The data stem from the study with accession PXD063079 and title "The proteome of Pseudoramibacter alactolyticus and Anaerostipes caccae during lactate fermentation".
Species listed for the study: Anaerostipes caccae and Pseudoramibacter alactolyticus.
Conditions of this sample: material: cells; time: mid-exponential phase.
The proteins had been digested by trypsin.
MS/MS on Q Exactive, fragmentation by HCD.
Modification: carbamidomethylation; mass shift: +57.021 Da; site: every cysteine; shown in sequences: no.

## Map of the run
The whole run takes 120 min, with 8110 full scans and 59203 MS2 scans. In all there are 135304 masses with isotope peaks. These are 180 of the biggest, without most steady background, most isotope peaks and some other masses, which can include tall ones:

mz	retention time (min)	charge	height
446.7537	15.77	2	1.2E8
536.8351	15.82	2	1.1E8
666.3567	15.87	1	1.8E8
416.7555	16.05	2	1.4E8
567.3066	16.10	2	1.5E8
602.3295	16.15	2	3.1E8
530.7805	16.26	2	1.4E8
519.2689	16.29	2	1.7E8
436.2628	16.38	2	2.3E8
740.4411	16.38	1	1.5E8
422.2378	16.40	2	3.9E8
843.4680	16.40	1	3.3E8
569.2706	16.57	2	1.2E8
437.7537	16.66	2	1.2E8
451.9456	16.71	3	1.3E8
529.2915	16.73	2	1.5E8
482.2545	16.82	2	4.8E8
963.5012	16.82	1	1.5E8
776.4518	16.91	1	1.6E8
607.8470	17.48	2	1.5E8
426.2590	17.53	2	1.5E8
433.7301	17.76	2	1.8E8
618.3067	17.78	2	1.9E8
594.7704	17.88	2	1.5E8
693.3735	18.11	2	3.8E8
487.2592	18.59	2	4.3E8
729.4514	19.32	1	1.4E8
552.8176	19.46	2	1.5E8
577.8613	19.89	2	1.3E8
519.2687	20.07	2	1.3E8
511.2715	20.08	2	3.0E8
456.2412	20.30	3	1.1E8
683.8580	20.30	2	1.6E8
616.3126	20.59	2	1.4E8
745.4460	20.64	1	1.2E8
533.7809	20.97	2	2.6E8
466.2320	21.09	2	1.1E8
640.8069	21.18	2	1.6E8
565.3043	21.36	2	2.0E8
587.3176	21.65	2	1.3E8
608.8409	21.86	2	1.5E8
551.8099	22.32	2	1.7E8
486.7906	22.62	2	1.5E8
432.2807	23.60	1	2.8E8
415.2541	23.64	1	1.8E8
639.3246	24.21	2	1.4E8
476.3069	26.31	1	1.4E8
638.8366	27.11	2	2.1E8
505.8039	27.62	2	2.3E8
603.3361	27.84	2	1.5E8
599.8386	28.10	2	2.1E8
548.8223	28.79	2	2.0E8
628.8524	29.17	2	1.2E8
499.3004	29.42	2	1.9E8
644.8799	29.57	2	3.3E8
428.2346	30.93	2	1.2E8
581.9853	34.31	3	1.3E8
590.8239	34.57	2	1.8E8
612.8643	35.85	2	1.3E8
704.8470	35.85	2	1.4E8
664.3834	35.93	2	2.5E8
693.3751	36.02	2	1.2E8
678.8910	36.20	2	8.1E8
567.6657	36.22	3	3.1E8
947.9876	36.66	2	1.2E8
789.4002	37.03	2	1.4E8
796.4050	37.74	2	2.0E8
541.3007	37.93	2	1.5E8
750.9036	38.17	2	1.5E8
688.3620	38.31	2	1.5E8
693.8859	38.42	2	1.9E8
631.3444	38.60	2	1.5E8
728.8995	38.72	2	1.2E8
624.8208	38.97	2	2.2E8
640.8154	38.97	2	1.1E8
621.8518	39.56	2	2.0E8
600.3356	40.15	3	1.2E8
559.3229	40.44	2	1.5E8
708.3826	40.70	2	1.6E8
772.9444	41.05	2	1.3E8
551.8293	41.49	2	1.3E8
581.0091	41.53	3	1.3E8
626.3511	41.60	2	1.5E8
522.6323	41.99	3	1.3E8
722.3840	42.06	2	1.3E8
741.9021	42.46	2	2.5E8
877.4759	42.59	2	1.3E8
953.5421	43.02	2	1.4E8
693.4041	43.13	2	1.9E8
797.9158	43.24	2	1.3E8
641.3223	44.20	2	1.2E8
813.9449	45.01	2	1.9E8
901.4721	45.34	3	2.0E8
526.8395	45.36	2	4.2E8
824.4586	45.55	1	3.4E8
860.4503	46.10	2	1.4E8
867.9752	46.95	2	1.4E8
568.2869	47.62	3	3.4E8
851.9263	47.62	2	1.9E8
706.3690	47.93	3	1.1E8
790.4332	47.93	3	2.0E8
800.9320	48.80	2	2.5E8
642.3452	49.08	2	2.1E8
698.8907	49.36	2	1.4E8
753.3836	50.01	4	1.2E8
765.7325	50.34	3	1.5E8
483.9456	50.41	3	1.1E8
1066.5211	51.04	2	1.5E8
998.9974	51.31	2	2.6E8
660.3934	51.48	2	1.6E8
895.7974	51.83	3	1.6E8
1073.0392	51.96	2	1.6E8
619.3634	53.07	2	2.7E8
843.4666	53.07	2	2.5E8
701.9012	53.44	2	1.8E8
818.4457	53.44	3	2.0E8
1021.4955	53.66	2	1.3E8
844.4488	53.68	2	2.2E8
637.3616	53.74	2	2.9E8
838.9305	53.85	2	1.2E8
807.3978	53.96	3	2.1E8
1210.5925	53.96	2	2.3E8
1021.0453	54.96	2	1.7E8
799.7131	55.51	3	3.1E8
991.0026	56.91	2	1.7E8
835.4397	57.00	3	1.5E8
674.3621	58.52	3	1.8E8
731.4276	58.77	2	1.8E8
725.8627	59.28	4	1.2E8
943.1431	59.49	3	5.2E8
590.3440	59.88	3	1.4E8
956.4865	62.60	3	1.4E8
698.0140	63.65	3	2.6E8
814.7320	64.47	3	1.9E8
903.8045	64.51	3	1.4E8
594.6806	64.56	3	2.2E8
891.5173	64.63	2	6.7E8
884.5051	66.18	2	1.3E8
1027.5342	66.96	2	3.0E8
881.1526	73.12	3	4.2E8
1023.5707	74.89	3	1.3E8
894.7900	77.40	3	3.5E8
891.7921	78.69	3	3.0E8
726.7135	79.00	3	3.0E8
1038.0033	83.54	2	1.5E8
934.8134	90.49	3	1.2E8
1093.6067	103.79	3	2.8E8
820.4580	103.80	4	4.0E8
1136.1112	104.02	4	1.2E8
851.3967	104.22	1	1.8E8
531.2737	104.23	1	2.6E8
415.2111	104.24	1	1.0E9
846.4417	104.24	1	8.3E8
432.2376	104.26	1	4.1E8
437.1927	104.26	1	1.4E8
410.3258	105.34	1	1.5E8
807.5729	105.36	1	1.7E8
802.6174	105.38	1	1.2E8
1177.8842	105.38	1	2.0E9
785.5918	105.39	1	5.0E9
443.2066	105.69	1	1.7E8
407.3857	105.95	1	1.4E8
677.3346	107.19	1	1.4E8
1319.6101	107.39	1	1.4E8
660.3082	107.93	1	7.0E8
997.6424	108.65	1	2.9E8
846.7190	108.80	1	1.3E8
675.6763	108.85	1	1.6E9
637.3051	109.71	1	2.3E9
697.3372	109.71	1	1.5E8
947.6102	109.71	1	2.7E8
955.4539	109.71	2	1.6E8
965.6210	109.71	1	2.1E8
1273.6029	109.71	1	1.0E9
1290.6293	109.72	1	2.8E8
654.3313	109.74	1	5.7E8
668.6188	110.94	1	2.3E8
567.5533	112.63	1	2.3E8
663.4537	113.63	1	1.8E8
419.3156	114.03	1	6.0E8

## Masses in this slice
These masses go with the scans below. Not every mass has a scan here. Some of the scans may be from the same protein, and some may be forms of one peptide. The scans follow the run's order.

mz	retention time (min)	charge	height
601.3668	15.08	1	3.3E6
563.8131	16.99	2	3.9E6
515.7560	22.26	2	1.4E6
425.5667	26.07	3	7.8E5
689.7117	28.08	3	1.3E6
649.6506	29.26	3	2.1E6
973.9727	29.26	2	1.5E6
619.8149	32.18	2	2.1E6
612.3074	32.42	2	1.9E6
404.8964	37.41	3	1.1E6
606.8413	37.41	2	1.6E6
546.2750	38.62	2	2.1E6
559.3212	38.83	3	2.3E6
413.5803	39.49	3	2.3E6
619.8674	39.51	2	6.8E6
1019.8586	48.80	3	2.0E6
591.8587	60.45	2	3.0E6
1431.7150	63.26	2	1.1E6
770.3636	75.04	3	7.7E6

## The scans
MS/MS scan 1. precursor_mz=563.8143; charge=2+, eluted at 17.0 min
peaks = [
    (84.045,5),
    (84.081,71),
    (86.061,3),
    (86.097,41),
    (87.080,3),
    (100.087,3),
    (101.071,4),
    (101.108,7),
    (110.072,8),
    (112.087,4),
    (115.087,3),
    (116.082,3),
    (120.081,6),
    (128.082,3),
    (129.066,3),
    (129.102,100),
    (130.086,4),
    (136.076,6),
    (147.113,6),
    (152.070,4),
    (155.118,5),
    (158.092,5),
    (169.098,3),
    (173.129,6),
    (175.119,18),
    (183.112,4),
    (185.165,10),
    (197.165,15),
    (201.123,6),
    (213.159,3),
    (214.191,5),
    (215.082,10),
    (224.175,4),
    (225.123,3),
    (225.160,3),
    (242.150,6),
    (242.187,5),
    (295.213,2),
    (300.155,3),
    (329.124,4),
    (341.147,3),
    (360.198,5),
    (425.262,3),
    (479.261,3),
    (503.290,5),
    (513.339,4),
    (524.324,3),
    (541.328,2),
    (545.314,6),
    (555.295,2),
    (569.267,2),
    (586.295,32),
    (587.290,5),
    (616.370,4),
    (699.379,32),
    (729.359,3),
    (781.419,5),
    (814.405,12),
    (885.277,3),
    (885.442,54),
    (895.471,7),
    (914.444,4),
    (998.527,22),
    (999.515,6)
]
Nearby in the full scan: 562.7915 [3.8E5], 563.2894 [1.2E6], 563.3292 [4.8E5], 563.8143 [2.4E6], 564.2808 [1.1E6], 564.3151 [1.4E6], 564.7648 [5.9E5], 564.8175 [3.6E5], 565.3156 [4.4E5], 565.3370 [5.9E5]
Plausible peptides:
#1 KIADLPENAR (0.99)
From: Adenylosuccinate synthetase (purA, E6MJV0)
Assigned peaks: 175.119 y1, 360.198 y3, 586.295 y5, 699.379 y6, 814.405 y7, 885.442 y8, 998.527 y9, 242.187 b2, 158.092 y1-NH3, 569.267 y5-NH3, 224.175 b2-H2O, 225.160 b2-NH3, 295.213 b3-H2O, 101.108 a1, 214.191 a2, 300.155 internal-IAD, 341.147 internal-PEN, 84.045 immonium E-H2O, 84.081 immonium K-NH3, 86.097 immonium L/I, 112.087 immonium R-NH3

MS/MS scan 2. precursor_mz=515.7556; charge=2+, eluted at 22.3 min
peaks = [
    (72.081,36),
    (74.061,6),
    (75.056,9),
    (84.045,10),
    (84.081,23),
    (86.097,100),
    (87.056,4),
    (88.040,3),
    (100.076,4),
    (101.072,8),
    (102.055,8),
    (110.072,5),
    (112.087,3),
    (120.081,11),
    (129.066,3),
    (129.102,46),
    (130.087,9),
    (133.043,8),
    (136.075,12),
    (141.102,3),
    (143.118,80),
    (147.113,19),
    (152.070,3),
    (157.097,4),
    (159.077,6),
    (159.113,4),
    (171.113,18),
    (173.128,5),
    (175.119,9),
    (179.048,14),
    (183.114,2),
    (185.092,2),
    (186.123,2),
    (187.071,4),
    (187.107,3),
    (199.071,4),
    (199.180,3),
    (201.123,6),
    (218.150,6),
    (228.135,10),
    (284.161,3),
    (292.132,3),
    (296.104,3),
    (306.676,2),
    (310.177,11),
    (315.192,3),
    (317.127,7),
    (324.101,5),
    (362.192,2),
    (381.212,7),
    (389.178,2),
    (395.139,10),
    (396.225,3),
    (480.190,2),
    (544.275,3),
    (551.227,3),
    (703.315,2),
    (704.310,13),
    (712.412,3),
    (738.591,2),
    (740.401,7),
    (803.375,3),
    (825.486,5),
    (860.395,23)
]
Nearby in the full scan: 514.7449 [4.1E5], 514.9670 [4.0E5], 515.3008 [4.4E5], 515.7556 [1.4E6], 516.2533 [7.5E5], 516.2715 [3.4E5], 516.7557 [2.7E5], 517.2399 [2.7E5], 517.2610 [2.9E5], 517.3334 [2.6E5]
Plausible peptides:
#1 GIGVCYAYK (0.99)
From: Adenylosuccinate synthetase (purA, E6MJV0)
Assigned peaks: 147.113 y1, 310.177 y2, 381.212 y3, 544.275 y4, 704.310 y5, 803.375 y6, 860.395 y7, 171.113 b2, 228.135 b3, 129.102 y1-H2O, 130.087 y1-NH3, 703.315 b7-H2O, 143.118 a2, 157.097 internal-GV, 296.104 internal-CY-CO, 317.127 internal-GVC, 324.101 internal-CY, 395.139 internal-CYA, 480.190 internal-GVCY, 72.081 immonium V, 84.081 immonium K-NH3, 86.097 immonium L/I, 133.043 immonium C(cam), 136.075 immonium Y

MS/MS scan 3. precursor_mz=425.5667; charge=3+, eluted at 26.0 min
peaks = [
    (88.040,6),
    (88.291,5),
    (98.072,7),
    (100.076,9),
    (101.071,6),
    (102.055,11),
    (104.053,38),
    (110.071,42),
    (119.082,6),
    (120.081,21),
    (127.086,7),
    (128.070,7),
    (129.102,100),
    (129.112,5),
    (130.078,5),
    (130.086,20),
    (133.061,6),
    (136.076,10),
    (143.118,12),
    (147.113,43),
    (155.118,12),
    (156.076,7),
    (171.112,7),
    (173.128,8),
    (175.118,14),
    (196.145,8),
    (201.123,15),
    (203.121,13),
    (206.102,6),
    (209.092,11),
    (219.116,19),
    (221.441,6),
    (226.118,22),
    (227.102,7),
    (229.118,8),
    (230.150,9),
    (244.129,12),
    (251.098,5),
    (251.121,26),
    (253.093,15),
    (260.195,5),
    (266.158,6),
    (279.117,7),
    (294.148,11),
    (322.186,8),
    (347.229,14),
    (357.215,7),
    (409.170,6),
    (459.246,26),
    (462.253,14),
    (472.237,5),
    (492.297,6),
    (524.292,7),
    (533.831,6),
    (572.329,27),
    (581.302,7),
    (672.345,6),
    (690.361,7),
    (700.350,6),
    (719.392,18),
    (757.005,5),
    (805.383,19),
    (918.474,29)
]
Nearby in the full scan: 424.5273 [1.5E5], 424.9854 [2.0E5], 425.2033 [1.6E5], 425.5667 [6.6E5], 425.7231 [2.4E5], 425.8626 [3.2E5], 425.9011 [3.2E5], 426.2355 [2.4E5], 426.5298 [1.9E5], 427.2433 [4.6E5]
Plausible peptides:
#1 IDKLDDLDSIK (0.99)
From: Adenylosuccinate synthetase (purA, E6MJV0)
Assigned peaks: 147.113 y1, 260.195 y2, 347.229 y3, 462.253 y4, 690.361 y6, 805.383 y7, 918.474 y8, 581.302 y10²⁺, 229.118 b2, 357.215 b3, 700.350 b6, 129.102 y1-H2O, 130.086 y1-NH3, 672.345 y6-H2O, 201.123 a2, 472.237 internal-DKLD, 88.040 immonium D

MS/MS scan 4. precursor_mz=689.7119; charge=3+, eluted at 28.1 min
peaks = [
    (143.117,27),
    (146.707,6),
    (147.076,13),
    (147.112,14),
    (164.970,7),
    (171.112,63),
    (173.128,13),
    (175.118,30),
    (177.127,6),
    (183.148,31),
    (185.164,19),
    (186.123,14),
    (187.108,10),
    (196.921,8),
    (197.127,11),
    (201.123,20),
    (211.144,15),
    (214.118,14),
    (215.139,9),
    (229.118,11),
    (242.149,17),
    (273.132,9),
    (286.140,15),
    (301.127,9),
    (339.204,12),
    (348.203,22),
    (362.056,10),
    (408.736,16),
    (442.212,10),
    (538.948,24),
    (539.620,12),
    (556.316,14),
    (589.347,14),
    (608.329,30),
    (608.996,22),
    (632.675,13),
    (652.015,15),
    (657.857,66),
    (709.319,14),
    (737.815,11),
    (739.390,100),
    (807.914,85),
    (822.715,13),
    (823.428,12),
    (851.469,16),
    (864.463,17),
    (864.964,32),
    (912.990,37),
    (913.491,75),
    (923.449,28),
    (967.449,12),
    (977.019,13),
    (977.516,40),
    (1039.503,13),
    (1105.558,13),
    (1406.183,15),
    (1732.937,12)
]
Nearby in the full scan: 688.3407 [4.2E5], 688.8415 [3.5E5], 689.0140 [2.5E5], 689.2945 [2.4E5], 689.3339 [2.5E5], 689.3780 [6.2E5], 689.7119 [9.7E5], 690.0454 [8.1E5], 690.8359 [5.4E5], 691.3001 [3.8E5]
Plausible peptides:
#1 IGAPIHYVGVGADREALATR selected as M+1 (0.99)
From: Adenylosuccinate synthetase (purA, E6MJV0)
Assigned peaks: 175.118 y1, 408.736 y7²⁺, 608.329 y12²⁺, 657.857 y13²⁺, 739.390 y14²⁺, 807.914 y15²⁺, 864.463 y16²⁺, 912.990 y17²⁺, 608.996 y17³⁺, 632.675 y18³⁺, 977.019 y19²⁺, 171.112 b2, 242.149 b3, 339.204 b4, 589.347 b6, 851.469 b8, 913.491 y8-H2O, 143.117 a2, 183.148 internal-PI-CO, 211.144 internal-PI, 214.118 internal-GVG, 273.132 internal-HY-CO, 301.127 internal-HY, 348.203 internal-PIH, 864.964 y16²⁺ 13C, 977.516 y19²⁺ 13C

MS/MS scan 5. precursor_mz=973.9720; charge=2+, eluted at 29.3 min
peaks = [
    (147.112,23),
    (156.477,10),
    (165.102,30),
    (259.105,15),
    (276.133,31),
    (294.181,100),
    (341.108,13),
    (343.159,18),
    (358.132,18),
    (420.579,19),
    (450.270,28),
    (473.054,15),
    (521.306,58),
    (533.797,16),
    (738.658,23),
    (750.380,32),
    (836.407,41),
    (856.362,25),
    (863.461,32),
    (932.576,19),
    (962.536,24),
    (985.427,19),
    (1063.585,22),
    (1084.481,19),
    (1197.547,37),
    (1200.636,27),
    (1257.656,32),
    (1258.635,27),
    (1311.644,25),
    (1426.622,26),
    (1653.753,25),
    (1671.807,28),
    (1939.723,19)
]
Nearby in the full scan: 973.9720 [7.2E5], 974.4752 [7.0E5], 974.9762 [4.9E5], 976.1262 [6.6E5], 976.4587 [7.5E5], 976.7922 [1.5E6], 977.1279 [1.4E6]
Plausible peptides:
#1 FQGGDNAGHTVINDAGVFK (0.99)
From: Adenylosuccinate synthetase (purA, E6MJV0)
Assigned peaks: 147.112 y1, 294.181 y2, 450.270 y4, 521.306 y5, 750.380 y7, 863.461 y8, 962.536 y9, 1063.585 y10, 1200.636 y11, 1257.656 y12, 1671.807 y17, 836.407 y17²⁺, 276.133 b2, 1084.481 b11, 1197.547 b12, 1426.622 b14, 1653.753 b17, 259.105 b2-NH3, 343.159 internal-IND, 358.132 internal-QGGD

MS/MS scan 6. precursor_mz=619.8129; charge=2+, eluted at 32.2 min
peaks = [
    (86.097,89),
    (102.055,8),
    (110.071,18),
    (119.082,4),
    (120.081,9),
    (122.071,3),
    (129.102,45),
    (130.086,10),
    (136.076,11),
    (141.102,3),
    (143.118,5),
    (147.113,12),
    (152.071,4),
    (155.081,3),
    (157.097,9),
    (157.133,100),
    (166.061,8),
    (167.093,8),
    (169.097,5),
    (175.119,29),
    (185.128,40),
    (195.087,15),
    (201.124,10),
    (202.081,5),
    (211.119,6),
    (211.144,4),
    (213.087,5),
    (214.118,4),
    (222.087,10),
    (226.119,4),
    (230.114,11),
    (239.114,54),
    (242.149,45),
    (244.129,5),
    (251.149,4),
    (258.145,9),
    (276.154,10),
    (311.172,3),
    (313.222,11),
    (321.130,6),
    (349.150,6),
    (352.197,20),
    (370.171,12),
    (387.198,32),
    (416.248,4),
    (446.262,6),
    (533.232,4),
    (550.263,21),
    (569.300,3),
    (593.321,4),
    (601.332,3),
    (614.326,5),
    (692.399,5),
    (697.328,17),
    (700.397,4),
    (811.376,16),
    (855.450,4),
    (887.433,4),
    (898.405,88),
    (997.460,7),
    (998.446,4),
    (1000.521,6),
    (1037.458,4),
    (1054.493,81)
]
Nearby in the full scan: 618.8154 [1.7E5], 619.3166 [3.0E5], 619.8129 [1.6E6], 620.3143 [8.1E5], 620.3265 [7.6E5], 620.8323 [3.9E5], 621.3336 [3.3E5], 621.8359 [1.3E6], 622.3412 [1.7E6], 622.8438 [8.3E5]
Plausible peptides:
#1 AIGVSNFYPDR (0.99)
From: Oxidoreductase, aldo/keto reductase family protein (HMP0721_2384, E6MK48)
Assigned peaks: 175.119 y1, 387.198 y3, 550.263 y4, 697.328 y5, 811.376 y6, 898.405 y7, 1054.493 y9, 185.128 b2, 242.149 b3, 370.171 y3-NH3, 533.232 y4-NH3, 1037.458 y9-NH3, 157.133 a2, 129.102 internal-GV-CO, 157.097 internal-GV, 202.081 internal-SN, 213.087 internal-PD, 226.119 internal-GVS-H2O, 244.129 internal-GVS, 349.150 internal-SNF, 86.097 immonium L/I, 120.081 immonium F, 136.076 immonium Y

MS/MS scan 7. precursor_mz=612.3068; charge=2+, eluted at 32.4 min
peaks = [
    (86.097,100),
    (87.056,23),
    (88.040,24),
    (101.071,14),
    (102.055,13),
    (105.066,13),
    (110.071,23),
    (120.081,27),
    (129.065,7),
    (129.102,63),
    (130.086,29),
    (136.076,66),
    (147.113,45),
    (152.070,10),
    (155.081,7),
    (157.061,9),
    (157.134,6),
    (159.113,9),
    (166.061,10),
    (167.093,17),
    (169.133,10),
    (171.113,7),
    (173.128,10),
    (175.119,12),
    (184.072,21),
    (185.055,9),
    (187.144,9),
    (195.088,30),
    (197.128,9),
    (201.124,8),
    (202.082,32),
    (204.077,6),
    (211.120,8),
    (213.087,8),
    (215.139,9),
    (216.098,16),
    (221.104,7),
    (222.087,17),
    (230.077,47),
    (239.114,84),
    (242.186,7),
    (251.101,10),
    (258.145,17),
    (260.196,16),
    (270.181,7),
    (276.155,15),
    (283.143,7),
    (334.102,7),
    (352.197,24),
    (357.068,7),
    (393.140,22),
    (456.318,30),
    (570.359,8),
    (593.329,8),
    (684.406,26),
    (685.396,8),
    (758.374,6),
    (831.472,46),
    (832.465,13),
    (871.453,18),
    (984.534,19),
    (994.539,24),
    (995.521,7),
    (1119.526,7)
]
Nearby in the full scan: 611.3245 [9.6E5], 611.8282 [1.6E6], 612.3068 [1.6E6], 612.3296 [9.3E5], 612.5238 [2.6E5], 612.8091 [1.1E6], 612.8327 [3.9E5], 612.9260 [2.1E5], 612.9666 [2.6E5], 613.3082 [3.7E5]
Plausible peptides:
#1 NDYFNNPVLK (0.99)
From: Oxidoreductase, aldo/keto reductase family protein (HMP0721_2384, E6MK48)
Assigned peaks: 147.113 y1, 260.196 y2, 456.318 y4, 570.359 y5, 684.406 y6, 831.472 y7, 994.539 y8, 230.077 b2, 393.140 b3, 129.102 y1-H2O, 130.086 y1-NH3, 242.186 y2-H2O, 87.056 a1, 202.082 a2, 169.133 internal-PV-CO, 197.128 internal-PV, 86.097 immonium L/I, 88.040 immonium D, 120.081 immonium F, 136.076 immonium Y

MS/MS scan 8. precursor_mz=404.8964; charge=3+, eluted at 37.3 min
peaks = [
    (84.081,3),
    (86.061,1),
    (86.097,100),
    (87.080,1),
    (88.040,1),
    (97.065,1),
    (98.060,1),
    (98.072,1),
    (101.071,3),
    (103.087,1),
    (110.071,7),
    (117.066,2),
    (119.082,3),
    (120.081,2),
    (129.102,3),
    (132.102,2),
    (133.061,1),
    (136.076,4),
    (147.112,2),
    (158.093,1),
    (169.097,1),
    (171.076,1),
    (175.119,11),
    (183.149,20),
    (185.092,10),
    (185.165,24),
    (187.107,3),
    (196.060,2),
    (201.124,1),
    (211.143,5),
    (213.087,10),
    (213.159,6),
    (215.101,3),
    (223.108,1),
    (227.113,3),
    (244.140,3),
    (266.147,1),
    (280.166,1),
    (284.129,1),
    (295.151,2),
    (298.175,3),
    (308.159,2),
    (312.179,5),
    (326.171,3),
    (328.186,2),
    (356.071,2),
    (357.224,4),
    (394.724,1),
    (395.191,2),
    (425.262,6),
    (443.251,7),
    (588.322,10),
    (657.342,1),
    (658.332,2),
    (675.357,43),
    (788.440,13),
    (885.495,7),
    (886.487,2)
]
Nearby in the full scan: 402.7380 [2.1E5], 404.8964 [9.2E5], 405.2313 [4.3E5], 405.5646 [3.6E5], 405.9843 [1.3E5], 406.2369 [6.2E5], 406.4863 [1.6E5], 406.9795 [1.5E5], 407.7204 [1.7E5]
Plausible peptides:
#1 IVDPISYLHR (0.99)
From: Adenylosuccinate synthetase (purA, E6MJV0)
Assigned peaks: 175.119 y1, 312.179 y2, 425.262 y3, 588.322 y4, 675.357 y5, 788.440 y6, 394.724 y6²⁺, 885.495 y7, 443.251 y7²⁺, 213.159 b2, 328.186 b3, 158.093 y1-NH3, 295.151 y2-NH3, 657.342 y5-H2O, 658.332 y5-NH3, 185.165 a2, 183.149 internal-PI-CO, 185.092 internal-DP-CO, 187.107 internal-VD-CO, 201.124 internal-IS, 211.143 internal-PI, 213.087 internal-DP, 215.101 internal-VD, 280.166 internal-PIS-H2O, 298.175 internal-PIS, 326.171 internal-DPI, 86.097 immonium L/I, 88.040 immonium D, 110.071 immonium H, 136.076 immonium Y

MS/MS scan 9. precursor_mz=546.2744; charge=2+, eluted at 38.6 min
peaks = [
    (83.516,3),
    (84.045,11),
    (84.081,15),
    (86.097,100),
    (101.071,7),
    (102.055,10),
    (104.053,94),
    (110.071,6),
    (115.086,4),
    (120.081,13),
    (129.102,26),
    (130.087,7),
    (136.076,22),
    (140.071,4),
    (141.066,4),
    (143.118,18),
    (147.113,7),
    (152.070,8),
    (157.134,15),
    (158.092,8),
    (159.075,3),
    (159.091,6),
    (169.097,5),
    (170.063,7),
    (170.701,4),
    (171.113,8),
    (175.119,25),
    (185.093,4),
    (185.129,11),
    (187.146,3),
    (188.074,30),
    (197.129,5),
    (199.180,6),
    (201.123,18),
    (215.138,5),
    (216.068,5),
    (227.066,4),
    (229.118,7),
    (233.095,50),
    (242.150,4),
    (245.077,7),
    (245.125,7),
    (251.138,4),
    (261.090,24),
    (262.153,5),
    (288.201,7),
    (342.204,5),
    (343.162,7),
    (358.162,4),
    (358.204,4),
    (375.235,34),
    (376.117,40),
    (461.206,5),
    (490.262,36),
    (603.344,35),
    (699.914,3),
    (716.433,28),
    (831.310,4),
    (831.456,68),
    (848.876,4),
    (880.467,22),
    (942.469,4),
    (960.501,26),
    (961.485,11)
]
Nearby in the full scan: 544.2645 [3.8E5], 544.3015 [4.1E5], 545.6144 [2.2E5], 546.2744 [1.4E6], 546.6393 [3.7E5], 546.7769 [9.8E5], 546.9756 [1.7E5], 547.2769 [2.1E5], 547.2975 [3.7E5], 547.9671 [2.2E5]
Plausible peptides:
#1 MEDLLDLSR (0.99)
From: Adenylosuccinate synthetase (purA, E6MJV0)
Assigned peaks: 175.119 y1, 262.153 y2, 375.235 y3, 490.262 y4, 603.344 y5, 716.433 y6, 831.456 y7, 960.501 y8, 261.090 b2, 376.117 b3, 158.092 y1-NH3, 245.125 y2-NH3, 233.095 a2, 201.123 internal-LS, 227.066 internal-ED-H2O, 229.118 internal-DL, 245.077 internal-ED, 342.204 internal-DLL, 358.162 internal-EDL, 84.045 immonium E-H2O, 86.097 immonium L/I, 102.055 immonium E, 104.053 immonium M

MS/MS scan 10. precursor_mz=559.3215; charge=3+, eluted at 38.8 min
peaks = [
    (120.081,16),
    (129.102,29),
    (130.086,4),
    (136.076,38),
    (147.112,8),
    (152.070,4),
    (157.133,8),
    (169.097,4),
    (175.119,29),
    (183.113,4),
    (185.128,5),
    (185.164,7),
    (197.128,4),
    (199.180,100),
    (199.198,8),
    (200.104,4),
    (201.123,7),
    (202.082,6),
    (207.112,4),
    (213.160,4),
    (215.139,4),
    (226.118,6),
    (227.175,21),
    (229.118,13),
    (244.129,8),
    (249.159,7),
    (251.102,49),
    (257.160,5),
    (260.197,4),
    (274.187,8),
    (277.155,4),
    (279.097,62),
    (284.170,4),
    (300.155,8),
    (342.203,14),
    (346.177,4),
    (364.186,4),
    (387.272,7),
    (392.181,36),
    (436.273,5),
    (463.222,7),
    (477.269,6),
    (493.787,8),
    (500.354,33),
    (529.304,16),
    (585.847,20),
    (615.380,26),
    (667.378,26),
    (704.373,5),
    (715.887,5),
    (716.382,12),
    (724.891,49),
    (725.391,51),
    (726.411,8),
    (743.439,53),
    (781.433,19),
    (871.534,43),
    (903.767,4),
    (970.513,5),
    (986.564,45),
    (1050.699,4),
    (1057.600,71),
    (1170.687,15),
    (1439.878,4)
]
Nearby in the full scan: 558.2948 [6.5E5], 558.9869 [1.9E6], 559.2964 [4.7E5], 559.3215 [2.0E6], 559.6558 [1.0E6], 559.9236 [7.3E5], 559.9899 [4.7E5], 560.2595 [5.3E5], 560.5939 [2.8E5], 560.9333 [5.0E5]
Plausible peptides:
#1 IIDYLADKQDLIVR selected as M+1 (0.99)
From: Adenylosuccinate synthetase (purA, E6MJV0)
Assigned peaks: 175.119 y1, 274.187 y2, 387.272 y3, 500.354 y4, 615.380 y5, 743.439 y6, 871.534 y7, 436.273 y7²⁺, 986.564 y8, 493.787 y8²⁺, 1057.600 y9, 529.304 y9²⁺, 1170.687 y10, 585.847 y10²⁺, 667.378 y11²⁺, 724.891 y12²⁺, 781.433 y13²⁺, 227.175 b2, 342.203 b3, 257.160 y2-NH3, 726.411 y6-NH3, 715.887 y12-H2O²⁺, 716.382 y12-NH3²⁺, 199.180 a2, 157.133 internal-LA-CO, 185.128 internal-LA, 185.164 internal-IV-CO, 201.123 internal-ID-CO, 213.160 internal-IV, 229.118 internal-ID, 244.129 internal-DK, 249.159 internal-YL-CO, 251.102 internal-DY-CO, 277.155 internal-YL, 279.097 internal-DY, 300.155 internal-LAD, 392.181 internal-IDY, 463.222 internal-DYLA, 136.076 immonium Y, 725.391 y12²⁺ 13C

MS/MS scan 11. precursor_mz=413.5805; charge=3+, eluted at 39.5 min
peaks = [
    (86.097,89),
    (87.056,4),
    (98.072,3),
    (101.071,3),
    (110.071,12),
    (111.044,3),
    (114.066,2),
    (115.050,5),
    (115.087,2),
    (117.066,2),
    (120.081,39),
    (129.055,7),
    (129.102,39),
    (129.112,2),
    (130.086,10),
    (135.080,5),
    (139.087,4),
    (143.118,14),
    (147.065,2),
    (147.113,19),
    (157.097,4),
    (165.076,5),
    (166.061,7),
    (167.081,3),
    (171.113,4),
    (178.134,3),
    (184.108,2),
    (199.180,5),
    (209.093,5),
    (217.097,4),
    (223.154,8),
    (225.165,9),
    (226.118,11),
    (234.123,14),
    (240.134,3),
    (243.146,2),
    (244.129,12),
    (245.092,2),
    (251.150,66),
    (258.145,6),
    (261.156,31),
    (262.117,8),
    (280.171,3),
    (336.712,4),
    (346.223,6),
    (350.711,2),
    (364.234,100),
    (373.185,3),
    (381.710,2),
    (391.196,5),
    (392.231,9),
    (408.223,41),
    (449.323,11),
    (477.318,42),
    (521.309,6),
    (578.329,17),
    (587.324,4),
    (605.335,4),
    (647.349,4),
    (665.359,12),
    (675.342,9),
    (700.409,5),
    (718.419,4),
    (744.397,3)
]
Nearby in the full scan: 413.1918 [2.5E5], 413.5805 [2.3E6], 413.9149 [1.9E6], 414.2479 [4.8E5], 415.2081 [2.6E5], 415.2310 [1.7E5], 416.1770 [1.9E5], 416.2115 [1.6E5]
Plausible peptides:
#1 LHLIPSGIFNK (0.99)
From: Adenylosuccinate synthetase (purA, E6MJV0)
Assigned peaks: 147.113 y1, 261.156 y2, 408.223 y3, 521.309 y4, 578.329 y5, 665.359 y6, 381.710 y7²⁺, 251.150 b2, 364.234 b3, 477.318 b4, 718.419 b7, 129.102 y1-H2O, 130.086 y1-NH3, 243.146 y2-H2O, 244.129 y2-NH3, 391.196 y3-NH3, 647.349 y6-H2O, 744.397 y7-H2O, 346.223 b3-H2O, 700.409 b7-H2O, 350.711 b7-H2O²⁺, 223.154 a2, 449.323 a4, 143.118 internal-GI-CO, 171.113 internal-GI, 234.123 internal-FN-CO, 240.134 internal-SGI-H2O, 258.145 internal-SGI, 262.117 internal-FN, 86.097 immonium L/I, 87.056 immonium N, 110.071 immonium H, 120.081 immonium F

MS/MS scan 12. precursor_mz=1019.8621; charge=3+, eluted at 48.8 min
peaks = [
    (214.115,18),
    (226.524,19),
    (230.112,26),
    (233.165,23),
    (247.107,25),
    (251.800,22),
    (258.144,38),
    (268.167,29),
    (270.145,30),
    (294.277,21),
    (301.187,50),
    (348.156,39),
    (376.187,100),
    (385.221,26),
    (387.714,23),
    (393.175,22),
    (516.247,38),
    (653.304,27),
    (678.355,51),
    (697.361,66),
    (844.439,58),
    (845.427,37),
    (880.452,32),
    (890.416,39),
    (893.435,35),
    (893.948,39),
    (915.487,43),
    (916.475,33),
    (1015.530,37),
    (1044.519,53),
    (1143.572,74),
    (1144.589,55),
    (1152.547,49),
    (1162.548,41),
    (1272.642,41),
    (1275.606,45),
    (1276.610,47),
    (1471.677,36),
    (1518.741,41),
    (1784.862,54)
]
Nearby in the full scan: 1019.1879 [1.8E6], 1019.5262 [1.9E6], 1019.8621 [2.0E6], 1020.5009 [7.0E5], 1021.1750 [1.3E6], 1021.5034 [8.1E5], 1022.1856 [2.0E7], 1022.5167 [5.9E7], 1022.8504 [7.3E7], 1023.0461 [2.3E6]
Plausible peptides:
#1 FLDIAHFAEVKPAVNQMETHVFQQQK selected as M+2 (0.85)
From: Oxidoreductase, aldo/keto reductase family protein (HMP0721_2384, E6MK48)
Assigned peaks: 678.355 y5, 1015.530 y8, 1144.589 y9, 1275.606 y10, 1784.862 y15, 376.187 b3, 697.361 b6, 844.439 b7, 915.487 b8, 1044.519 b9, 1143.572 b10, 258.144 y2-NH3, 385.221 y3-H2O, 233.165 a2, 268.167 internal-PAV, 348.156 internal-FAE, 1276.610 y10 13C

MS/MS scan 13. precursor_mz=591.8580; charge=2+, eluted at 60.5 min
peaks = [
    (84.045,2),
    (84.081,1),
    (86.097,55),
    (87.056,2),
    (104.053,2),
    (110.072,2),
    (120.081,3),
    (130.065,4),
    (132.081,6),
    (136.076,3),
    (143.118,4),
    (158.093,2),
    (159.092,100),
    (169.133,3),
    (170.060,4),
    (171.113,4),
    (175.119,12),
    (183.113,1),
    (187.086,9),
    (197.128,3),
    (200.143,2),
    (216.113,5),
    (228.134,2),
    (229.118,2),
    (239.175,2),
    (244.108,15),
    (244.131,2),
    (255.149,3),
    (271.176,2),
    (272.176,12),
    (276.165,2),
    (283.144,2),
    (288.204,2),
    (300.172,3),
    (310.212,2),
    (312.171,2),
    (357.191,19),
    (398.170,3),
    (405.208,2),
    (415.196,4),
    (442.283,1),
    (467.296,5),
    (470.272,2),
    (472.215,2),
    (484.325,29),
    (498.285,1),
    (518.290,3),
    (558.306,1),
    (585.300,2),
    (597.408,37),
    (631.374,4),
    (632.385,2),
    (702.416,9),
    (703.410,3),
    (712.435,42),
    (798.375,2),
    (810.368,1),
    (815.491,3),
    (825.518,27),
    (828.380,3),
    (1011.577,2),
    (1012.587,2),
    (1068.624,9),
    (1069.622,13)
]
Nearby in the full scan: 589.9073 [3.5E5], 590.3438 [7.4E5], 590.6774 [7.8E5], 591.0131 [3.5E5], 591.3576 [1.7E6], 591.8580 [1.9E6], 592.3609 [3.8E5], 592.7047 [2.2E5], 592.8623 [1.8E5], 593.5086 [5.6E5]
Plausible peptides:
#1 LGWLDLPVLR selected as M+1 (0.99)
From: Adenylosuccinate synthetase (purA, E6MJV0)
Assigned peaks: 175.119 y1, 288.204 y2, 484.325 y4, 597.408 y5, 712.435 y6, 825.518 y7, 1068.624 y9, 171.113 b2, 357.191 b3, 470.272 b4, 585.300 b5, 158.093 y1-NH3, 271.176 y2-NH3, 467.296 y4-NH3, 143.118 a2, 442.283 a4, 169.133 internal-PV-CO, 197.128 internal-PV, 216.113 internal-GW-CO, 229.118 internal-LD, 244.108 internal-GW, 272.176 internal-WL-CO, 300.172 internal-WL, 310.212 internal-LPV, 415.196 internal-WLD, 86.097 immonium L/I, 159.092 immonium W, 1069.622 y9 13C

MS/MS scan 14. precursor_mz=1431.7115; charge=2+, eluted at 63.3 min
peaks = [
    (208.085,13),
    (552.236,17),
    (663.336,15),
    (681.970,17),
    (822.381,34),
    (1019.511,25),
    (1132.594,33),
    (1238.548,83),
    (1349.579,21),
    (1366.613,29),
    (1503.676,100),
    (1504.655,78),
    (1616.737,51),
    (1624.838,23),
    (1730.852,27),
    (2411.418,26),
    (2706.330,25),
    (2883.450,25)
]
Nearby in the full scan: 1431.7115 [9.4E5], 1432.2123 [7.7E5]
Plausible peptides:
#1 ALQTDYVDLLLIHQPFGDYYGTYR selected as M+1 (0.90)
From: Oxidoreductase, aldo/keto reductase family protein (HMP0721_2384, E6MK48)
Assigned peaks: 822.381 y6, 1238.548 y10, 1366.613 y11, 1503.676 y12, 1019.511 b9, 1132.594 b10, 1349.579 y11-NH3

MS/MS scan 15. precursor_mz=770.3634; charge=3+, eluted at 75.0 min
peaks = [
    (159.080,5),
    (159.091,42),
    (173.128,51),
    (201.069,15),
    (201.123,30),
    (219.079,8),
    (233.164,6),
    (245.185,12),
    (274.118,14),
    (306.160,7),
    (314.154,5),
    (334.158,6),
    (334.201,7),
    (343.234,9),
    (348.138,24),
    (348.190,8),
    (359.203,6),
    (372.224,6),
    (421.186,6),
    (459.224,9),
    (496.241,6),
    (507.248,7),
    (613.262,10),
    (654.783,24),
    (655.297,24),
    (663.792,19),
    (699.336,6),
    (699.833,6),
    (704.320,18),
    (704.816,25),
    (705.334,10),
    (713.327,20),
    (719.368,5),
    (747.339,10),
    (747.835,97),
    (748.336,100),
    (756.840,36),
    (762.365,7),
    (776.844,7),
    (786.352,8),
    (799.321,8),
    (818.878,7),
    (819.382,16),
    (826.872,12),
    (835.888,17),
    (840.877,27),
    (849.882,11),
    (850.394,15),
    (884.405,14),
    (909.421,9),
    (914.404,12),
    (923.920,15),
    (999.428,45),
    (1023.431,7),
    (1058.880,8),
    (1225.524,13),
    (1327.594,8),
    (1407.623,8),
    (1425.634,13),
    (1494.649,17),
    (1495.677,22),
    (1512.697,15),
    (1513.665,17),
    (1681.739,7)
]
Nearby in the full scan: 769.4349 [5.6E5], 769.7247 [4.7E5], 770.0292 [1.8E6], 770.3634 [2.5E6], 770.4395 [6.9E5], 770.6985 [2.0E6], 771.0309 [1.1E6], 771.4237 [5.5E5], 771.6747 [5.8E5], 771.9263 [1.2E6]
Plausible peptides:
#1 SLFFDHHDPETVSWFMSIL selected as M+1 (0.99)
From: Oxidoreductase, aldo/keto reductase family protein (HMP0721_2384, E6MK48)
Assigned peaks: 245.185 y2, 201.123 b2, 348.190 b3, 747.339 b6, 884.405 b7, 999.428 b8, 1225.524 b10, 613.262 b10²⁺, 663.792 b11²⁺, 1425.634 b12, 713.327 b12²⁺, 1512.697 b13, 756.840 b13²⁺, 849.882 b14²⁺, 654.783 b11-H2O²⁺, 1407.623 b12-H2O, 704.320 b12-H2O²⁺, 1494.649 b13-H2O, 747.835 b13-H2O²⁺, 840.877 b14-H2O²⁺, 914.404 b15-H2O²⁺, 1023.431 b17-H2O²⁺, 173.128 a2, 201.069 internal-MS-H2O, 219.079 internal-MS, 274.118 internal-SW, 421.186 internal-SWF, 159.091 immonium W, 704.816 b12-H2O²⁺ 13C, 748.336 b13-H2O²⁺ 13C

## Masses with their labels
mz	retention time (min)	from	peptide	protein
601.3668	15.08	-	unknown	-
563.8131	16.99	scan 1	KIADLPENAR	purA
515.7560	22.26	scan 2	GIGVCYAYK	purA
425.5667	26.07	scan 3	IDKLDDLDSIK	purA
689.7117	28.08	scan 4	IGAPIHYVGVGADREALATR selected as M+1	purA
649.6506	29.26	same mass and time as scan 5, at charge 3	FQGGDNAGHTVINDAGVFK	purA
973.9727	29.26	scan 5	FQGGDNAGHTVINDAGVFK	purA
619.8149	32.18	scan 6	AIGVSNFYPDR	Oxidoreductase, aldo/keto reductase family protein (E6MK48)
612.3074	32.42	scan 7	NDYFNNPVLK	Oxidoreductase, aldo/keto reductase family protein (E6MK48)
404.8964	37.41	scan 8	IVDPISYLHR	purA
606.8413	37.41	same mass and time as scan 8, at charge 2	IVDPISYLHR	purA
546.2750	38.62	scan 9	MEDLLDLSR	purA
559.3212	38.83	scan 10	IIDYLADKQDLIVR selected as M+1	purA
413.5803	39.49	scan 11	LHLIPSGIFNK	purA
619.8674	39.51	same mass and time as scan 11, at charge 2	LHLIPSGIFNK	purA
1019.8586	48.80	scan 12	FLDIAHFAEVKPAVNQMETHVFQQQK selected as M+2	Oxidoreductase, aldo/keto reductase family protein (E6MK48)
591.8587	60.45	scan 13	LGWLDLPVLR selected as M+1	purA
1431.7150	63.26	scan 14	ALQTDYVDLLLIHQPFGDYYGTYR selected as M+1	Oxidoreductase, aldo/keto reductase family protein (E6MK48)
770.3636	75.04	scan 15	SLFFDHHDPETVSWFMSIL selected as M+1	Oxidoreductase, aldo/keto reductase family protein (E6MK48)

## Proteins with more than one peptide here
- Scans 1, 2, 3, 4, 5, 8, 9, 10, 11 and 13: 10 peptides of Adenylosuccinate synthetase (purA, E6MJV0). These scans cover residues 34-77, 143-151, 159-167, 211-220, 322-331, 347-357, 400-409 and 419-438 of its 438 residues.
- Scans 6, 7, 12, 14 and 15: 5 peptides of Oxidoreductase, aldo/keto reductase family protein (HMP0721_2384, E6MK48). These scans cover residues 94-117, 130-166, 190-199 and 261-279 of its 279 residues.